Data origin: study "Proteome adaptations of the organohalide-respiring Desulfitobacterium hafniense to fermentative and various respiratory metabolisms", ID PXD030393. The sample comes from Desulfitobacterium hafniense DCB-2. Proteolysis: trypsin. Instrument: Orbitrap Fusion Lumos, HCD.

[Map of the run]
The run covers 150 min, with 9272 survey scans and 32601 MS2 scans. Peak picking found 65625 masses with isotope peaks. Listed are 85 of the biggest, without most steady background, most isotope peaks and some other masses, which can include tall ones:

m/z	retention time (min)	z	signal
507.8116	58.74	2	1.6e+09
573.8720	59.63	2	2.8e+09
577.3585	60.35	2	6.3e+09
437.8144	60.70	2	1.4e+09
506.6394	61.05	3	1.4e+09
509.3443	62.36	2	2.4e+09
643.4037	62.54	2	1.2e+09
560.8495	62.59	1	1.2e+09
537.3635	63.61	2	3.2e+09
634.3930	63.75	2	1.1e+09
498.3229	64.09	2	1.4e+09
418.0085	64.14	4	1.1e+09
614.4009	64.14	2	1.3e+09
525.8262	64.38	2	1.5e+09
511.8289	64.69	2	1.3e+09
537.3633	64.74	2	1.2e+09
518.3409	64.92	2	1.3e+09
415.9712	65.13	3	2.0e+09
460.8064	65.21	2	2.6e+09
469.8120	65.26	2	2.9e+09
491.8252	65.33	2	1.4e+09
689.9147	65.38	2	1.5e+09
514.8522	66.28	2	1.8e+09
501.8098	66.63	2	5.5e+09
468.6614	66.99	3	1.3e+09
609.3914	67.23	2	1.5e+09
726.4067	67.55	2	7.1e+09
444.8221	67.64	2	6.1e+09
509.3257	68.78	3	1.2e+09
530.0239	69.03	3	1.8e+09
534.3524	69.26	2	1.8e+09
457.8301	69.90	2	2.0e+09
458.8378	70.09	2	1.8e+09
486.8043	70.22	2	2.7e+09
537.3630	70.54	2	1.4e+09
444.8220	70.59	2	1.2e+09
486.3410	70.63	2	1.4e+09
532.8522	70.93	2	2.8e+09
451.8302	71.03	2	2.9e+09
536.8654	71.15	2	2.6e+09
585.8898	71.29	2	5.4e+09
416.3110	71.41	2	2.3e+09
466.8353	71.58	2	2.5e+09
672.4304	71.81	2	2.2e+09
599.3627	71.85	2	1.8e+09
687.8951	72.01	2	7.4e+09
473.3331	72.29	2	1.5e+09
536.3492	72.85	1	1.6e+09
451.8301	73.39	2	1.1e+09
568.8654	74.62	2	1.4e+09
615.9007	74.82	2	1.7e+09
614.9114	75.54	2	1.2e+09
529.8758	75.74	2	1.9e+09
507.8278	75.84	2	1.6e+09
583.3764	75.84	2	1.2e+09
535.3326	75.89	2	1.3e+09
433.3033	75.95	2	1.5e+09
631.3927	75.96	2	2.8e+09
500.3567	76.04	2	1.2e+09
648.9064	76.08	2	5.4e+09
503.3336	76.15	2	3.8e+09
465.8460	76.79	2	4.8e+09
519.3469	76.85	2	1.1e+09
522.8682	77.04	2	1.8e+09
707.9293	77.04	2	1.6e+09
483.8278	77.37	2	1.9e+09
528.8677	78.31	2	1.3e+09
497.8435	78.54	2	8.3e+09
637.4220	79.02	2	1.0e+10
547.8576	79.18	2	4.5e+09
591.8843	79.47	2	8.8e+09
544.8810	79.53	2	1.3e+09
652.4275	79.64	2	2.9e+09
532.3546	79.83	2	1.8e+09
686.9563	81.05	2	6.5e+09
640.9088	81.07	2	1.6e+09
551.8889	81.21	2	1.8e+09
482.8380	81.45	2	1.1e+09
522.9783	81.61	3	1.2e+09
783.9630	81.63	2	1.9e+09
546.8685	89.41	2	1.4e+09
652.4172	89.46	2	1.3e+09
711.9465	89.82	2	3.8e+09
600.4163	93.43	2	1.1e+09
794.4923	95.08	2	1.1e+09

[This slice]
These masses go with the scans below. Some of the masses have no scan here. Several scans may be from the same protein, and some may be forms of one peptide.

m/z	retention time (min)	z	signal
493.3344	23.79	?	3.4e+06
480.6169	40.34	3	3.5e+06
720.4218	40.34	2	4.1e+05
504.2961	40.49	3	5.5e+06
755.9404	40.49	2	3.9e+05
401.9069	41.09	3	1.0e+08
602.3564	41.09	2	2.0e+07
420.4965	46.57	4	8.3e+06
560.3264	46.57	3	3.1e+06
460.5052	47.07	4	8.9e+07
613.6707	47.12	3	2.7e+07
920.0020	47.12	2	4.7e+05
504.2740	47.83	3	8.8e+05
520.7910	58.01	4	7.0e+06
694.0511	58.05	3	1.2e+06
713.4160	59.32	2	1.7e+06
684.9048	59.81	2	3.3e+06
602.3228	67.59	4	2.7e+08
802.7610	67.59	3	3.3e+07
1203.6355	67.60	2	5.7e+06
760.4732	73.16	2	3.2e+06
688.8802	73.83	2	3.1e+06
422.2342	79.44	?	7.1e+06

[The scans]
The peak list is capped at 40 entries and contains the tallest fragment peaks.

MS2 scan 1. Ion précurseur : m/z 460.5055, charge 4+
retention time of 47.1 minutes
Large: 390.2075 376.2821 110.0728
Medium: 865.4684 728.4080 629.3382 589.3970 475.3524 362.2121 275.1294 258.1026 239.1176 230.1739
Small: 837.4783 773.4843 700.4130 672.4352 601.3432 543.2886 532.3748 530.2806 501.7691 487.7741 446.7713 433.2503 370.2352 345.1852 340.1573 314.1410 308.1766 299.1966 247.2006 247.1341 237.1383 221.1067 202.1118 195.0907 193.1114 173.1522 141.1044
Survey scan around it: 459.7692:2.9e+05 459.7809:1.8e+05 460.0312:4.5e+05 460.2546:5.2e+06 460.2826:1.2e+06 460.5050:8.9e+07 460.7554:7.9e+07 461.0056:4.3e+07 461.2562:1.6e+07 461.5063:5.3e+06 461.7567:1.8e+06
Labelled peaks:
y_1	376.2821
y_2	475.3524
y_3	532.3748
y_4	589.3970
y_6	837.4783
y_7^2	487.7741
b_1	390.2075
b_4	629.3382
b_5	728.4080
b_6	865.4684
b_7^2	501.7691
y_5-CH4SO	672.4352
y_6-CH4SO	773.4843
b_8-H2O^2	543.2886
a_1	362.2121
a_2	433.2503
a_4	601.3432
a_5	700.4130
internal-HT-H2O	221.1067
internal-VH	237.1383
internal-HT	239.1176
internal-HH-CO	247.1341
internal-HH	275.1294
internal-AVH	308.1766
H immonium	110.0728
tag ion	230.1739
Ranking:
1. [+229.1629]-C[+57.0215]APAVHHTM[+15.9949]GGVK[+229.1629] | 0.98
Source protein: Urocanate reductase (Dhaf_4309, B8FUP4)

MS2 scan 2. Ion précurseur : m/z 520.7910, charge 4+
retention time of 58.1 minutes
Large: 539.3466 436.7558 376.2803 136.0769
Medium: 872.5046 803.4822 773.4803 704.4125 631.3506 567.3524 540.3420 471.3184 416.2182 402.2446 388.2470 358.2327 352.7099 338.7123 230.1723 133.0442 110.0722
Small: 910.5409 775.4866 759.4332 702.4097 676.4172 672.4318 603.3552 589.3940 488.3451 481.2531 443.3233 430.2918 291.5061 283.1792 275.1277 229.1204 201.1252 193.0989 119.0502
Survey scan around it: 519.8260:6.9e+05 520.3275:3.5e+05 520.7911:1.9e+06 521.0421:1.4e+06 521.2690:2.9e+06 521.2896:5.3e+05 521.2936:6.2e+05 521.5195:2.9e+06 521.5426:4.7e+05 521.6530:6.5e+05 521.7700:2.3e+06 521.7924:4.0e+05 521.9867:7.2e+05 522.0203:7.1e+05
Against scan 1, this peptide measures about 241.14 Da heavier. Shared peaks include that scan's y_1 and y_4. Moved by the same mass: that scan's b_1 to 631.3506 (b_4 here).
Labelled peaks:
y_1	376.2803
y_4	589.3940
b_2	358.2327
b_3	471.3184
b_4	631.3506
y_5-CH4SO	672.4318
y_6-CH4SO	773.4803
y_7-CH4SO	910.5409
a_3	443.3233
a_4	603.3552
H immonium	110.0722
C(cam) immonium	133.0442
tag ion	230.1723
Ranking:
1. [+229.1629]-AGLC[+57.0215]APAVHHTM[+15.9949]GGVK[+229.1629] | 0.60
2. [+229.1629]-AGLC[+57.0215]AP[+15.9949]AVHHTMGGVK[+229.1629] | 0.05
Source protein: Urocanate reductase (Dhaf_4309, B8FUP4), if the peptide is right

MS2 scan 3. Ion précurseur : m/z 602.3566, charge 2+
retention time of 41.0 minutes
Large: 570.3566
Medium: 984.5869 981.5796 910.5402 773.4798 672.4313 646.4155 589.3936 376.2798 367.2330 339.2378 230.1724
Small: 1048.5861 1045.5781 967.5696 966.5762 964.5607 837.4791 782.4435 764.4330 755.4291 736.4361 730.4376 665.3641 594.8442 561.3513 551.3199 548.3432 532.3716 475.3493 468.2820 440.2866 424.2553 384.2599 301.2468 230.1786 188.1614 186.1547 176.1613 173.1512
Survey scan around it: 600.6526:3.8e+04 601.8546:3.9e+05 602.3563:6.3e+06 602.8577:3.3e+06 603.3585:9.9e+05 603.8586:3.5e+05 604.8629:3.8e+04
Relative to scan 1, the neutral mass is about 635.29 Da lighter. Recurring here: that scan's y_1, y_2, y_3, y_4 and y_6.
Labelled peaks:
y_1	376.2798
y_2	475.3493
y_3	532.3716
y_4	589.3936
y_5	736.4361
y_6	837.4791
b_1	367.2330
b_2	468.2820
y_5-CH4SO	672.4313
y_6-CH4SO	773.4798
b_3-CH4SO	551.3199
b_5-CH4SO	665.3641
b_6-CH4SO	764.4330
a_1	339.2378
a_2	440.2866
prec-CH4SO^2	570.3566
tag ion	230.1724
Ranking:
1. [+229.1629]-HTM[+15.9949]GGVK[+229.1629] | 0.99
Source protein: Urocanate reductase (Dhaf_4309, B8FUP4)

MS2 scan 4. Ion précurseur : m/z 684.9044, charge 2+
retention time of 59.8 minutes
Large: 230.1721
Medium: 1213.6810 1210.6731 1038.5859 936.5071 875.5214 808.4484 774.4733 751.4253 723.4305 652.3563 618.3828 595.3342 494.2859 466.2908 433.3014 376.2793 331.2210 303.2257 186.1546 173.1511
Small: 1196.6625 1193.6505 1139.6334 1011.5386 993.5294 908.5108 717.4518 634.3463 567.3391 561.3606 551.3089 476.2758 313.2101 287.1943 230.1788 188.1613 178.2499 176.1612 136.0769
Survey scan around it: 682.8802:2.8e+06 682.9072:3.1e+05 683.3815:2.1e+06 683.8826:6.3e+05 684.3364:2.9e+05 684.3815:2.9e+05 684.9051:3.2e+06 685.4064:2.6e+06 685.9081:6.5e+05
Labelled peaks:
y_1	376.2793
y_2	433.3014
y_3	561.3606
y_4	618.3828
y_5	717.4518
y_6	774.4733
y_7	875.5214
y_8	1038.5859
b_1	331.2210
b_2	494.2859
b_3	595.3342
b_4	652.3563
b_5	751.4253
b_6	808.4484
b_7	936.5071
b_8	993.5294
b_2-H2O	476.2758
b_4-H2O	634.3463
a_1	303.2257
a_2	466.2908
a_3	567.3391
a_5	723.4305
a_7	908.5108
Y immonium	136.0769
tag ion	230.1721
Ranking:
1. [+229.1629]-TYTGVGQGK[+229.1629] | 0.99
Source protein: Urocanate reductase (Dhaf_4309, B8FUP4)

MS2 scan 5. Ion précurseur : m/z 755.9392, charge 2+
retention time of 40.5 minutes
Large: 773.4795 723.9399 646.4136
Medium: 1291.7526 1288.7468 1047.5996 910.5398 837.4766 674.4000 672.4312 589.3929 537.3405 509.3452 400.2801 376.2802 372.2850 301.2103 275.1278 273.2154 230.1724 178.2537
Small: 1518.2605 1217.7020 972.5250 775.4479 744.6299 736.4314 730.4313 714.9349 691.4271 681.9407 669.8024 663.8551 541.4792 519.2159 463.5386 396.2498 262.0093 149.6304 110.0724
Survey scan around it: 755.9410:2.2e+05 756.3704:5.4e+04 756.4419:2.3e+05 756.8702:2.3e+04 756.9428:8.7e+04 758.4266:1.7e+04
Relative to scan 3, the neutral mass is about 307.17 Da heavier. Shared peaks include scan 3's y_1, y_4, y_5 and y_6. Moved by the same mass: scan 3's b_1 to 674.4000 (b_4 here), b_2 to 775.4479 (b_5 here).
Labelled peaks:
y_1	376.2802
y_4	589.3929
y_5	736.4314
y_6	837.4766
b_1	301.2103
b_2	400.2801
b_3	537.3405
b_4	674.4000
b_5	775.4479
y_5-CH4SO	672.4312
y_6-CH4SO	773.4795
y_7-CH4SO	910.5398
y_8-CH4SO	1047.5996
b_8-CH4SO	972.5250
a_1	273.2154
a_2	372.2850
a_3	509.3452
prec-CH4SO^2	723.9399
H immonium	110.0724
tag ion	230.1724
Ranking:
1. [+229.1629]-AVHHTM[+15.9949]GGVK[+229.1629] | 0.99
Source protein: Urocanate reductase (Dhaf_4309, B8FUP4)

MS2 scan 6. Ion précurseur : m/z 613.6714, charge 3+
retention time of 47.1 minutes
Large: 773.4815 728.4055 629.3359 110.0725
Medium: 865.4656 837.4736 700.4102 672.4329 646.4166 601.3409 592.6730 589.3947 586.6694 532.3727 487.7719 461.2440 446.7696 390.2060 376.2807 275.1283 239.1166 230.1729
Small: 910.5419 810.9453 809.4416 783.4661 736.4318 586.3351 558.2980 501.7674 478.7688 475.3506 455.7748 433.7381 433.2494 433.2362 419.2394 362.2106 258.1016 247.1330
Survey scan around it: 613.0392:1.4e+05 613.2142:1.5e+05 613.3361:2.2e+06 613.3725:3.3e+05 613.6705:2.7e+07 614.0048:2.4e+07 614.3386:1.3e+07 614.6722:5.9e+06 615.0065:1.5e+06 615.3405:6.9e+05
Same neutral mass as scan 1, at another charge and at about the same time. Shared peaks include scan 1's b_6, b_7^2, y_1, y_2, y_3, y_4, y_6 and y_7^2.
Labelled peaks:
y_1	376.2807
y_2	475.3506
y_3	532.3727
y_4	589.3947
y_5	736.4318
y_6	837.4736
y_6^2	419.2394
y_7^2	487.7719
b_1	390.2060
b_2	461.2440
b_3	558.2980
b_4	629.3359
b_5	728.4055
b_6	865.4656
b_6^2	433.2362
b_7^2	501.7674
y_5-CH4SO	672.4329
y_6-CH4SO	773.4815
y_7-CH4SO	910.5419
y_7-CH4SO^2	455.7748
y_7-H2O^2	478.7688
a_1	362.2106
a_2	433.2494
a_4	601.3409
a_5	700.4102
internal-HT	239.1166
internal-HH-CO	247.1330
internal-HH	275.1283
H immonium	110.0725
tag ion	230.1729
b_6^2 isotope	433.7381
Ranking:
1. [+229.1629]-C[+57.0215]APAVHHTM[+15.9949]GGVK[+229.1629] | 0.99
Source protein: Urocanate reductase (Dhaf_4309, B8FUP4)

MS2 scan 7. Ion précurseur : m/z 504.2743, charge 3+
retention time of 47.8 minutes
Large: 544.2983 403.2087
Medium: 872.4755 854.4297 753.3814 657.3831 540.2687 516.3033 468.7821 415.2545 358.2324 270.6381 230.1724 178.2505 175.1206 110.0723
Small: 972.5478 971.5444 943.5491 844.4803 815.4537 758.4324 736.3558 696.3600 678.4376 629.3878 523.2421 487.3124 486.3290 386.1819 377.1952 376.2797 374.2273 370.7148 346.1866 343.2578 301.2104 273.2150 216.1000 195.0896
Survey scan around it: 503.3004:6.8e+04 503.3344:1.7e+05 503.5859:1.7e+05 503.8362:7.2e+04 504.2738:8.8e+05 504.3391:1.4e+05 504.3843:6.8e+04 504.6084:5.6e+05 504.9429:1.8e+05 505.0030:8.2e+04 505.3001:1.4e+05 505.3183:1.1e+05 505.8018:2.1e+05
Labelled peaks:
y_1	175.1206
y_3	346.1866
y_4	403.2087
y_5	540.2687
y_5^2	270.6381
y_7	696.3600
y_8	753.3814
y_8^2	377.1952
y_9	854.4297
b_1	301.2104
b_2	358.2324
b_3	415.2545
b_4	544.2983
b_5	657.3831
b_6	758.4324
b_7	815.4537
b_8	872.4755
b_9	971.5444
y_4-NH3	386.1819
y_5-NH3	523.2421
y_8-NH3	736.3558
a_1	273.2150
a_4	516.3033
a_5	629.3878
a_8	844.4803
a_9	943.5491
internal-HG	195.0896
internal-TGG	216.1000
H immonium	110.0723
tag ion	230.1724
b_9 isotope	972.5478
Ranking:
1. [+229.1629]-AGGEITGGVHGGNR | 0.99
Source protein: Urocanate reductase (Dhaf_4309, B8FUP4)

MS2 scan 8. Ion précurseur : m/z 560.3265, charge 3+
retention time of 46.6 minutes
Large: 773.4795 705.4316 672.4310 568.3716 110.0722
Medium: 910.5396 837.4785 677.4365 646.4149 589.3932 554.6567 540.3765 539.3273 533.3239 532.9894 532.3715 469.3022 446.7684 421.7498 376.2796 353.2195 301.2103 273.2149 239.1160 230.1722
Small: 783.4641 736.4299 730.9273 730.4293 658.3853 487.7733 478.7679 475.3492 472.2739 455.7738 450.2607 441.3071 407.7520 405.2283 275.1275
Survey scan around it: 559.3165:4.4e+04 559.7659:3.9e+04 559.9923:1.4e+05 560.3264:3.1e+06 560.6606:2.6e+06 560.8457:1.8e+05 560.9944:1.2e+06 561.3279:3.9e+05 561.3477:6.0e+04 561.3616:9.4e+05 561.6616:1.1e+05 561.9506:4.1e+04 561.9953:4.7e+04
Against scan 6, this peptide measures about 160.03 Da lighter. The peaks in common include that scan's y_1, y_2, y_3, y_4, y_5, y_6 and y_7^2. Shifted by that mass, divided by the ion's charge: scan 6's b_2 to 301.2103 (b_1 here), b_4 to 469.3022 (b_3 here), b_5 to 568.3716 (b_4 here), b_6 to 705.4316 (b_5 here), b_6^2 to 353.2195 (b_5^2 here).
Labelled peaks:
y_1	376.2796
y_2	475.3492
y_3	532.3715
y_4	589.3932
y_5	736.4299
y_6	837.4785
y_7^2	487.7733
b_1	301.2103
b_3	469.3022
b_4	568.3716
b_5	705.4316
b_5^2	353.2195
b_6^2	421.7498
b_7^2	472.2739
y_5-CH4SO	672.4310
y_6-CH4SO	773.4795
y_7-CH4SO	910.5396
y_7-CH4SO^2	455.7738
y_7-H2O^2	478.7679
a_1	273.2149
a_3	441.3071
a_4	540.3765
a_5	677.4365
internal-HT	239.1160
internal-HH	275.1275
internal-PAVH	405.2283
H immonium	110.0722
tag ion	230.1722
Ranking:
1. [+229.1629]-APAVHHTM[+15.9949]GGVK[+229.1629] | 0.99
Source protein: Urocanate reductase (Dhaf_4309, B8FUP4)

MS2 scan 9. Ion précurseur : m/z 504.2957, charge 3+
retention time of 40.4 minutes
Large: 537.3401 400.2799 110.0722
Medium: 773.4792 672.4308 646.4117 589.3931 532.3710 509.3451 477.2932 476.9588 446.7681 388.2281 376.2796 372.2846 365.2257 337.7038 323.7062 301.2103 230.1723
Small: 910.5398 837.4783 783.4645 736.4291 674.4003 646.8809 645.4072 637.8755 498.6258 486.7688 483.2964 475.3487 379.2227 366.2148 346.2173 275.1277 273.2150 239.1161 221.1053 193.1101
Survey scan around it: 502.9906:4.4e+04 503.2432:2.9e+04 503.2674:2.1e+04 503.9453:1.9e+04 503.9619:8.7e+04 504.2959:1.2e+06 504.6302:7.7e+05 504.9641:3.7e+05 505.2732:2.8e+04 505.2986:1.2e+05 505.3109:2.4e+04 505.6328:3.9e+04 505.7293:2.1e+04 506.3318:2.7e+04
Same neutral mass as scan 5, at another charge and at about the same time. The peaks in common include that scan's b_1, b_2, b_3, b_4, y_1, y_4, y_5 and y_6.
Labelled peaks:
y_1	376.2796
y_2	475.3487
y_3	532.3710
y_4	589.3931
y_5	736.4291
y_6	837.4783
b_1	301.2103
b_2	400.2799
b_3	537.3401
b_4	674.4003
b_4^2	337.7038
b_5^2	388.2281
y_5-CH4SO	672.4308
y_6-CH4SO	773.4792
y_7-CH4SO	910.5398
b_5-H2O^2	379.2227
a_1	273.2150
a_2	372.2846
a_3	509.3451
internal-HT-H2O	221.1053
internal-HT	239.1161
internal-HH	275.1277
H immonium	110.0722
tag ion	230.1723
Ranking:
1. [+229.1629]-AVHHTM[+15.9949]GGVK[+229.1629] | 0.99
Source protein: Urocanate reductase (Dhaf_4309, B8FUP4)

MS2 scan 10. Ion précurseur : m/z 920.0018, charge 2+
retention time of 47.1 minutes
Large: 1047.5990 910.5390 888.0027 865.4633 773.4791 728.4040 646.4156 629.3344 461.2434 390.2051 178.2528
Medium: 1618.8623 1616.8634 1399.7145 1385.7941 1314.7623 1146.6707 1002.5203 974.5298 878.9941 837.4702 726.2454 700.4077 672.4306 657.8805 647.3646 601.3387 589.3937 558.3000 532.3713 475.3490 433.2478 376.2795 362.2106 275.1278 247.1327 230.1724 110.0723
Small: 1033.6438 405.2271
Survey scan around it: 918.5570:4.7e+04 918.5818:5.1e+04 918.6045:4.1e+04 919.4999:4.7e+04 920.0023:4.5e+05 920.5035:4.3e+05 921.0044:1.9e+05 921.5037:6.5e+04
Same neutral mass as scan 6, at another charge and at about the same time. Shared peaks include scan 6's b_3, b_4, b_5, b_6, y_1, y_2, y_3 and y_4.
Labelled peaks:
y_1	376.2795
y_2	475.3490
y_3	532.3713
y_4	589.3937
b_1	390.2051
b_2	461.2434
b_3	558.3000
b_4	629.3344
b_5	728.4040
b_6	865.4633
b_7	1002.5203
y_5-CH4SO	672.4306
y_6-CH4SO	773.4791
y_7-CH4SO	910.5390
y_8-CH4SO	1047.5990
y_9-CH4SO	1146.6707
y_11-CH4SO	1314.7623
y_12-CH4SO	1385.7941
a_1	362.2106
a_2	433.2478
a_4	601.3387
a_5	700.4077
a_6	837.4702
a_7	974.5298
prec-CH4SO^2	888.0027
internal-HH-CO	247.1327
internal-HH	275.1278
internal-PAVH	405.2271
H immonium	110.0723
tag ion	230.1724
Ranking:
1. [+229.1629]-C[+57.0215]APAVHHTM[+15.9949]GGVK[+229.1629] | 0.99
Source protein: Urocanate reductase (Dhaf_4309, B8FUP4)

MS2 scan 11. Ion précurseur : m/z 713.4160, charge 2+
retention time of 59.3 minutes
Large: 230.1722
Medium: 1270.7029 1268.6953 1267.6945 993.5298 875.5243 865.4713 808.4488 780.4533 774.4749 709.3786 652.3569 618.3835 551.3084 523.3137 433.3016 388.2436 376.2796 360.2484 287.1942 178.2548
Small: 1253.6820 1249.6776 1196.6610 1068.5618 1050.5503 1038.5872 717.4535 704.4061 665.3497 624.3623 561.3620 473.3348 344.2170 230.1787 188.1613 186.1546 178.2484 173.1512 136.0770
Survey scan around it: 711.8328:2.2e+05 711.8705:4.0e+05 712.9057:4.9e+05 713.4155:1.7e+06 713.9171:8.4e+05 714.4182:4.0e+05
Relative to scan 4, the neutral mass is about 57.02 Da heavier. Shared peaks include scan 4's y_1, y_2, y_3, y_4, y_5, y_6, y_7 and y_8. Moved by the same mass: that scan's b_1 to 388.2436 (b_2 here), b_2 to 551.3084 (b_3 here), b_3 to 652.3569 (b_4 here), b_4 to 709.3786 (b_5 here), b_5 to 808.4488 (b_6 here).
Labelled peaks:
y_1	376.2796
y_2	433.3016
y_3	561.3620
y_4	618.3835
y_5	717.4535
y_6	774.4749
y_7	875.5243
y_8	1038.5872
b_1	287.1942
b_2	388.2436
b_3	551.3084
b_4	652.3569
b_5	709.3786
b_6	808.4488
b_7	865.4713
b_8	993.5298
b_9	1050.5503
a_2	360.2484
a_3	523.3137
a_4	624.3623
a_6	780.4533
prec-H2O^2	704.4061
Y immonium	136.0770
tag ion	230.1722
Ranking:
1. [+229.1629]-GTYTGVGQGK[+229.1629] | 0.99
Source protein: Urocanate reductase (Dhaf_4309, B8FUP4)

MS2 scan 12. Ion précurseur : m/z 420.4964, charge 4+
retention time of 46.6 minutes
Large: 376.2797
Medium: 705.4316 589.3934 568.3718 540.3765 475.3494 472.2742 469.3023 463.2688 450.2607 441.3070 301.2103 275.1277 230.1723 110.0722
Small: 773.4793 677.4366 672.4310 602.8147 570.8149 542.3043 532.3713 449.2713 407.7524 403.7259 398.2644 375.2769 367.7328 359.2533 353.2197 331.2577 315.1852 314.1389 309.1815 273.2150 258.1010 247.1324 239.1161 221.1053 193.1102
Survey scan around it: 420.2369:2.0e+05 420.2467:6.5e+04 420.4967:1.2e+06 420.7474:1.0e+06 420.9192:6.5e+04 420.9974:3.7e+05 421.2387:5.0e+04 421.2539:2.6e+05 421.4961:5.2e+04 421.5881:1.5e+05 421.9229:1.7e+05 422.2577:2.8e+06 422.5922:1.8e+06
Same neutral mass as scan 8, in a different charge state and at about the same time. Shared peaks include that scan's b_4, b_5, b_5^2, b_7^2, y_1, y_2, y_3 and y_4.
Labelled peaks:
y_1	376.2797
y_2	475.3494
y_3	532.3713
y_4	589.3934
b_1	301.2103
b_2	398.2644
b_3	469.3023
b_4	568.3718
b_5	705.4316
b_5^2	353.2197
b_7^2	472.2742
b_7^3	315.1852
b_10^2	602.8147
y_1-NH3	359.2533
y_5-CH4SO	672.4310
y_6-CH4SO	773.4793
b_7-H2O^2	463.2688
a_1	273.2150
a_3	441.3070
a_4	540.3765
a_5	677.4366
internal-HT-H2O	221.1053
internal-HT	239.1161
internal-HH-CO	247.1324
internal-HH	275.1277
H immonium	110.0722
tag ion	230.1723
Ranking:
1. [+229.1629]-APAVHHTM[+15.9949]GGVK[+229.1629] | 0.98
Source protein: Urocanate reductase (Dhaf_4309, B8FUP4)

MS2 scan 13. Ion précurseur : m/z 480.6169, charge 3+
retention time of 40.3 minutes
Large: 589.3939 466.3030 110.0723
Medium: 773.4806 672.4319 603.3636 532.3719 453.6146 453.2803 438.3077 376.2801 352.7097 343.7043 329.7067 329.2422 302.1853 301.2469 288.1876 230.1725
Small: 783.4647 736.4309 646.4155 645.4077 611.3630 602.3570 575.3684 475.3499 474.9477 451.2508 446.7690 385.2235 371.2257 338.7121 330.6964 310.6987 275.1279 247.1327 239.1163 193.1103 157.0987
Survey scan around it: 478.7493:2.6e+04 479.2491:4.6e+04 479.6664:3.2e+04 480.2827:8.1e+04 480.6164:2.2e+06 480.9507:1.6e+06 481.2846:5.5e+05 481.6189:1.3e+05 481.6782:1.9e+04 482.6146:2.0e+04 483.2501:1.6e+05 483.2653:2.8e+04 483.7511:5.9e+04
Compared with scan 5, the neutral mass is about 71.03 Da lighter. The peaks in common include that scan's y_1, y_4 and y_5. Moved by the same mass: that scan's b_2 to 329.2422 (b_1 here), b_3 to 466.3030 (b_2 here), b_4 to 603.3636 (b_3 here).
Labelled peaks:
y_1	376.2801
y_2	475.3499
y_3	532.3719
y_4	589.3939
y_5	736.4309
b_1	329.2422
b_2	466.3030
b_3	603.3636
b_3^2	302.1853
b_4^2	352.7097
y_5-CH4SO	672.4319
y_6-CH4SO	773.4806
b_4-H2O^2	343.7043
a_1	301.2469
a_2	438.3077
a_3	575.3684
internal-GV	157.0987
internal-HT	239.1163
internal-HH-CO	247.1327
internal-HH	275.1279
H immonium	110.0723
tag ion	230.1725
Ranking:
1. [+229.1629]-VHHTM[+15.9949]GGVK[+229.1629] | 0.99
Source protein: Urocanate reductase (Dhaf_4309, B8FUP4)

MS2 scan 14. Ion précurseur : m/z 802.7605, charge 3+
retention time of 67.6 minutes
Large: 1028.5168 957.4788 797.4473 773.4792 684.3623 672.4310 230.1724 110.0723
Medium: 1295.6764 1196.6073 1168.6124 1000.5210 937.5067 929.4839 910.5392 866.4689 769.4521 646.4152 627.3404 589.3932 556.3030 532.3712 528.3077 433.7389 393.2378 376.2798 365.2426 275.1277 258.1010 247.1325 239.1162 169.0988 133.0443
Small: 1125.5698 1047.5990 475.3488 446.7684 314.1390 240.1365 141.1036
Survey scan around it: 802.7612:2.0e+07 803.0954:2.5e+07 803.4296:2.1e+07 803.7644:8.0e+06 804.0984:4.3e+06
Relative to scan 1, the neutral mass is about 567.27 Da heavier. Recurring here: that scan's y_1, y_2, y_3 and y_4. Shifted by that mass: that scan's b_1 to 957.4788 (b_6 here), b_4 to 1196.6073 (b_9 here), b_5 to 1295.6764 (b_10 here).
Labelled peaks:
y_1	376.2798
y_2	475.3488
y_3	532.3712
y_4	589.3932
b_1	393.2378
b_2	556.3030
b_3	627.3404
b_4	684.3623
b_5	797.4473
b_6	957.4788
b_7	1028.5168
b_8	1125.5698
b_9	1196.6073
b_10	1295.6764
y_5-CH4SO	672.4310
y_6-CH4SO	773.4792
y_7-CH4SO	910.5392
y_8-CH4SO	1047.5990
a_1	365.2426
a_2	528.3077
a_5	769.4521
a_6	929.4839
a_7	1000.5210
a_9	1168.6124
internal-AP-CO	141.1036
internal-AP	169.0988
internal-HT	239.1162
internal-APA	240.1365
internal-HH-CO	247.1325
internal-HH	275.1277
H immonium	110.0723
C(cam) immonium	133.0443
tag ion	230.1724
Ranking:
1. [+229.1629]-YYAGLC[+57.0215]APAVHHTM[+15.9949]GGVK[+229.1629] | 0.99
Source protein: Urocanate reductase (Dhaf_4309, B8FUP4)

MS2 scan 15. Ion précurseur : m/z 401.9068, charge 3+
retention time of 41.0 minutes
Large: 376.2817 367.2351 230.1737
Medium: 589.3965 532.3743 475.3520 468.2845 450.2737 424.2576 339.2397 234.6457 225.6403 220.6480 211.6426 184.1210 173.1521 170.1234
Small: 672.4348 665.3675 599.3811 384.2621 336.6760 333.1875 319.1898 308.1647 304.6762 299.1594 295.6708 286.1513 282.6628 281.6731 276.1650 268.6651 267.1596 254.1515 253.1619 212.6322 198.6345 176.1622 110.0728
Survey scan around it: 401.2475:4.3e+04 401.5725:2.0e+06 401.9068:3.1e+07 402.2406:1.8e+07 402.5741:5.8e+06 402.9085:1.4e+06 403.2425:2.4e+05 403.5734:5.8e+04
Same neutral mass as scan 3, at another charge and at about the same time. The peaks in common include scan 3's b_1, b_2, y_1, y_2, y_3 and y_4.
Labelled peaks:
y_1	376.2817
y_2	475.3520
y_3	532.3743
y_4	589.3965
b_1	367.2351
b_1^2	184.1210
b_2	468.2845
b_2^2	234.6457
b_3^2	308.1647
b_4^2	336.6760
y_5-CH4SO	672.4348
b_2-H2O	450.2737
b_2-H2O^2	225.6403
b_3-H2O^2	299.1594
b_5-CH4SO	665.3675
a_1	339.2397
H immonium	110.0728
tag ion	230.1737
Ranking:
1. [+229.1629]-HTM[+15.9949]GGVK[+229.1629] | 0.99
Source protein: Urocanate reductase (Dhaf_4309, B8FUP4)

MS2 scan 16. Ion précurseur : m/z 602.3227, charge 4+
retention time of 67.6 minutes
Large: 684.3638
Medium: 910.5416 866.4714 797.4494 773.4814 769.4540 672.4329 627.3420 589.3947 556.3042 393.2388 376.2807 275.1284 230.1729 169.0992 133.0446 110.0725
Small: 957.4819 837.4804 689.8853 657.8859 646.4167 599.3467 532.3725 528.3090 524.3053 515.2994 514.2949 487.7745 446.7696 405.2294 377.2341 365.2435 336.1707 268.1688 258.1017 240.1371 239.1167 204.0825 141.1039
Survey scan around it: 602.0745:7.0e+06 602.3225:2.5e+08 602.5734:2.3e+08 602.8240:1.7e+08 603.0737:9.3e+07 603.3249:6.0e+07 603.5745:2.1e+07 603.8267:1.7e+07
The same neutral mass as scan 14, in a different charge state and at about the same time. Shared peaks include scan 14's b_2, b_3, b_4, b_5, b_6, y_1, y_3 and y_4.
Labelled peaks:
y_1	376.2807
y_3	532.3725
y_4	589.3947
y_6	837.4804
y_7^2	487.7745
y_11^2	689.8853
b_1	393.2388
b_2	556.3042
b_3	627.3420
b_4	684.3638
b_5	797.4494
b_6	957.4819
y_5-CH4SO	672.4329
y_6-CH4SO	773.4814
y_7-CH4SO	910.5416
y_11-CH4SO^2	657.8859
a_1	365.2435
a_2	528.3090
a_3	599.3467
a_5	769.4540
internal-AP-CO	141.1039
internal-AP	169.0992
internal-HT	239.1167
internal-APA	240.1371
internal-PAV	268.1688
internal-HH	275.1284
internal-PAVH	405.2294
H immonium	110.0725
C(cam) immonium	133.0446
tag ion	230.1729
Ranking:
1. [+229.1629]-YYAGLC[+57.0215]APAVHHTM[+15.9949]GGVK[+229.1629] | 0.99
Source protein: Urocanate reductase (Dhaf_4309, B8FUP4)

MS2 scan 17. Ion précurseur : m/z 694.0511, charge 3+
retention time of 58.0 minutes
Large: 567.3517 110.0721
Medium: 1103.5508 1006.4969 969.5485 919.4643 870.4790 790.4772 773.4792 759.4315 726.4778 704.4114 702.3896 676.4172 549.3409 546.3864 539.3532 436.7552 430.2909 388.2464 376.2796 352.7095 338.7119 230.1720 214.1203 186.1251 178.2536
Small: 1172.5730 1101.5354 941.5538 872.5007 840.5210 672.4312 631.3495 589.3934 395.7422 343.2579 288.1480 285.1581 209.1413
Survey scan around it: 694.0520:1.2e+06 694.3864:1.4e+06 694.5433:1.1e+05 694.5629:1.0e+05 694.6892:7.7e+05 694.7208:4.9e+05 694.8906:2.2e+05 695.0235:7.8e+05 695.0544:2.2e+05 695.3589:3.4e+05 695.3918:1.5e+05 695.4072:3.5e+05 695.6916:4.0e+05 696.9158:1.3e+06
Against scan 1, this peptide measures about 241.14 Da heavier. The peaks in common include that scan's y_1 and y_4. Moved by the same mass: that scan's b_1 to 631.3495 (b_4 here), b_4 to 870.4790 (b_7 here), b_5 to 969.5485 (b_8 here).
Labelled peaks:
y_1	376.2796
y_4	589.3934
b_4	631.3495
b_5	702.3896
b_7	870.4790
b_8	969.5485
y_5-CH4SO	672.4312
y_6-CH4SO	773.4792
a_8	941.5538
internal-GGV	214.1203
H immonium	110.0721
tag ion	230.1720
Ranking:
1. [+229.1629]-AGLC[+57.0215]APAVHHTM[+15.9949]GGVK[+229.1629] | 0.70
2. [+229.1629]-AGLC[+57.0215]APAVH[+15.9949]HTMGGVK[+229.1629] | 0.05
3. [+229.1629]-AGLC[+57.0215]APAVHH[+15.9949]TMGGVK[+229.1629] | 0.05
Source protein: Urocanate reductase (Dhaf_4309, B8FUP4), if the peptide is right

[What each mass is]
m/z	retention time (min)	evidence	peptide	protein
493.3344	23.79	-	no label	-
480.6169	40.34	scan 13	[+229.1629]-VHHTM[+15.9949]GGVK[+229.1629]	Urocanate reductase (B8FUP4)
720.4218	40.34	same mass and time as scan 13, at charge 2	[+229.1629]-VHHTM[+15.9949]GGVK[+229.1629]	Urocanate reductase (B8FUP4)
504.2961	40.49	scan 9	[+229.1629]-AVHHTM[+15.9949]GGVK[+229.1629]	Urocanate reductase (B8FUP4)
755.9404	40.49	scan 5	[+229.1629]-AVHHTM[+15.9949]GGVK[+229.1629]	Urocanate reductase (B8FUP4)
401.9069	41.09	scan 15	[+229.1629]-HTM[+15.9949]GGVK[+229.1629]	Urocanate reductase (B8FUP4)
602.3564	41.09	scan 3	[+229.1629]-HTM[+15.9949]GGVK[+229.1629]	Urocanate reductase (B8FUP4)
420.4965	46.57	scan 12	[+229.1629]-APAVHHTM[+15.9949]GGVK[+229.1629]	Urocanate reductase (B8FUP4)
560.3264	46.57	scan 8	[+229.1629]-APAVHHTM[+15.9949]GGVK[+229.1629]	Urocanate reductase (B8FUP4)
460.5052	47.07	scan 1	[+229.1629]-C[+57.0215]APAVHHTM[+15.9949]GGVK[+229.1629]	Urocanate reductase (B8FUP4)
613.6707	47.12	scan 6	[+229.1629]-C[+57.0215]APAVHHTM[+15.9949]GGVK[+229.1629]	Urocanate reductase (B8FUP4)
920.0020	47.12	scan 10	[+229.1629]-C[+57.0215]APAVHHTM[+15.9949]GGVK[+229.1629]	Urocanate reductase (B8FUP4)
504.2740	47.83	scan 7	[+229.1629]-AGGEITGGVHGGNR	Urocanate reductase (B8FUP4)
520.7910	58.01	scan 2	[+229.1629]-AGLC[+57.0215]APAVHHTM[+15.9949]GGVK[+229.1629] (uncertain)	Urocanate reductase (B8FUP4), if the peptide is right
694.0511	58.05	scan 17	[+229.1629]-AGLC[+57.0215]APAVHHTM[+15.9949]GGVK[+229.1629] (uncertain)	Urocanate reductase (B8FUP4), if the peptide is right
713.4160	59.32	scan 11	[+229.1629]-GTYTGVGQGK[+229.1629]	Urocanate reductase (B8FUP4)
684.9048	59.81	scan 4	[+229.1629]-TYTGVGQGK[+229.1629]	Urocanate reductase (B8FUP4)
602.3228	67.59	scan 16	[+229.1629]-YYAGLC[+57.0215]APAVHHTM[+15.9949]GGVK[+229.1629]	Urocanate reductase (B8FUP4)
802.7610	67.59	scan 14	[+229.1629]-YYAGLC[+57.0215]APAVHHTM[+15.9949]GGVK[+229.1629]	Urocanate reductase (B8FUP4)
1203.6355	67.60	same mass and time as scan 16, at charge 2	[+229.1629]-YYAGLC[+57.0215]APAVHHTM[+15.9949]GGVK[+229.1629]	Urocanate reductase (B8FUP4)
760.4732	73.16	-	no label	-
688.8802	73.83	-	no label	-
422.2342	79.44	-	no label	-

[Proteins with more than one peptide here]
- Scans 1, 3, 4, 5, 6, 7, 8, 9, 10, 11, 12, 13, 14, 15 and 16: 9 peptides of Urocanate reductase (Dhaf_4309, B8FUP4). These scans cover residues 410-427, 447-460 and 515-524 of its 598 residues. Scans 2 and 17 may belong here too.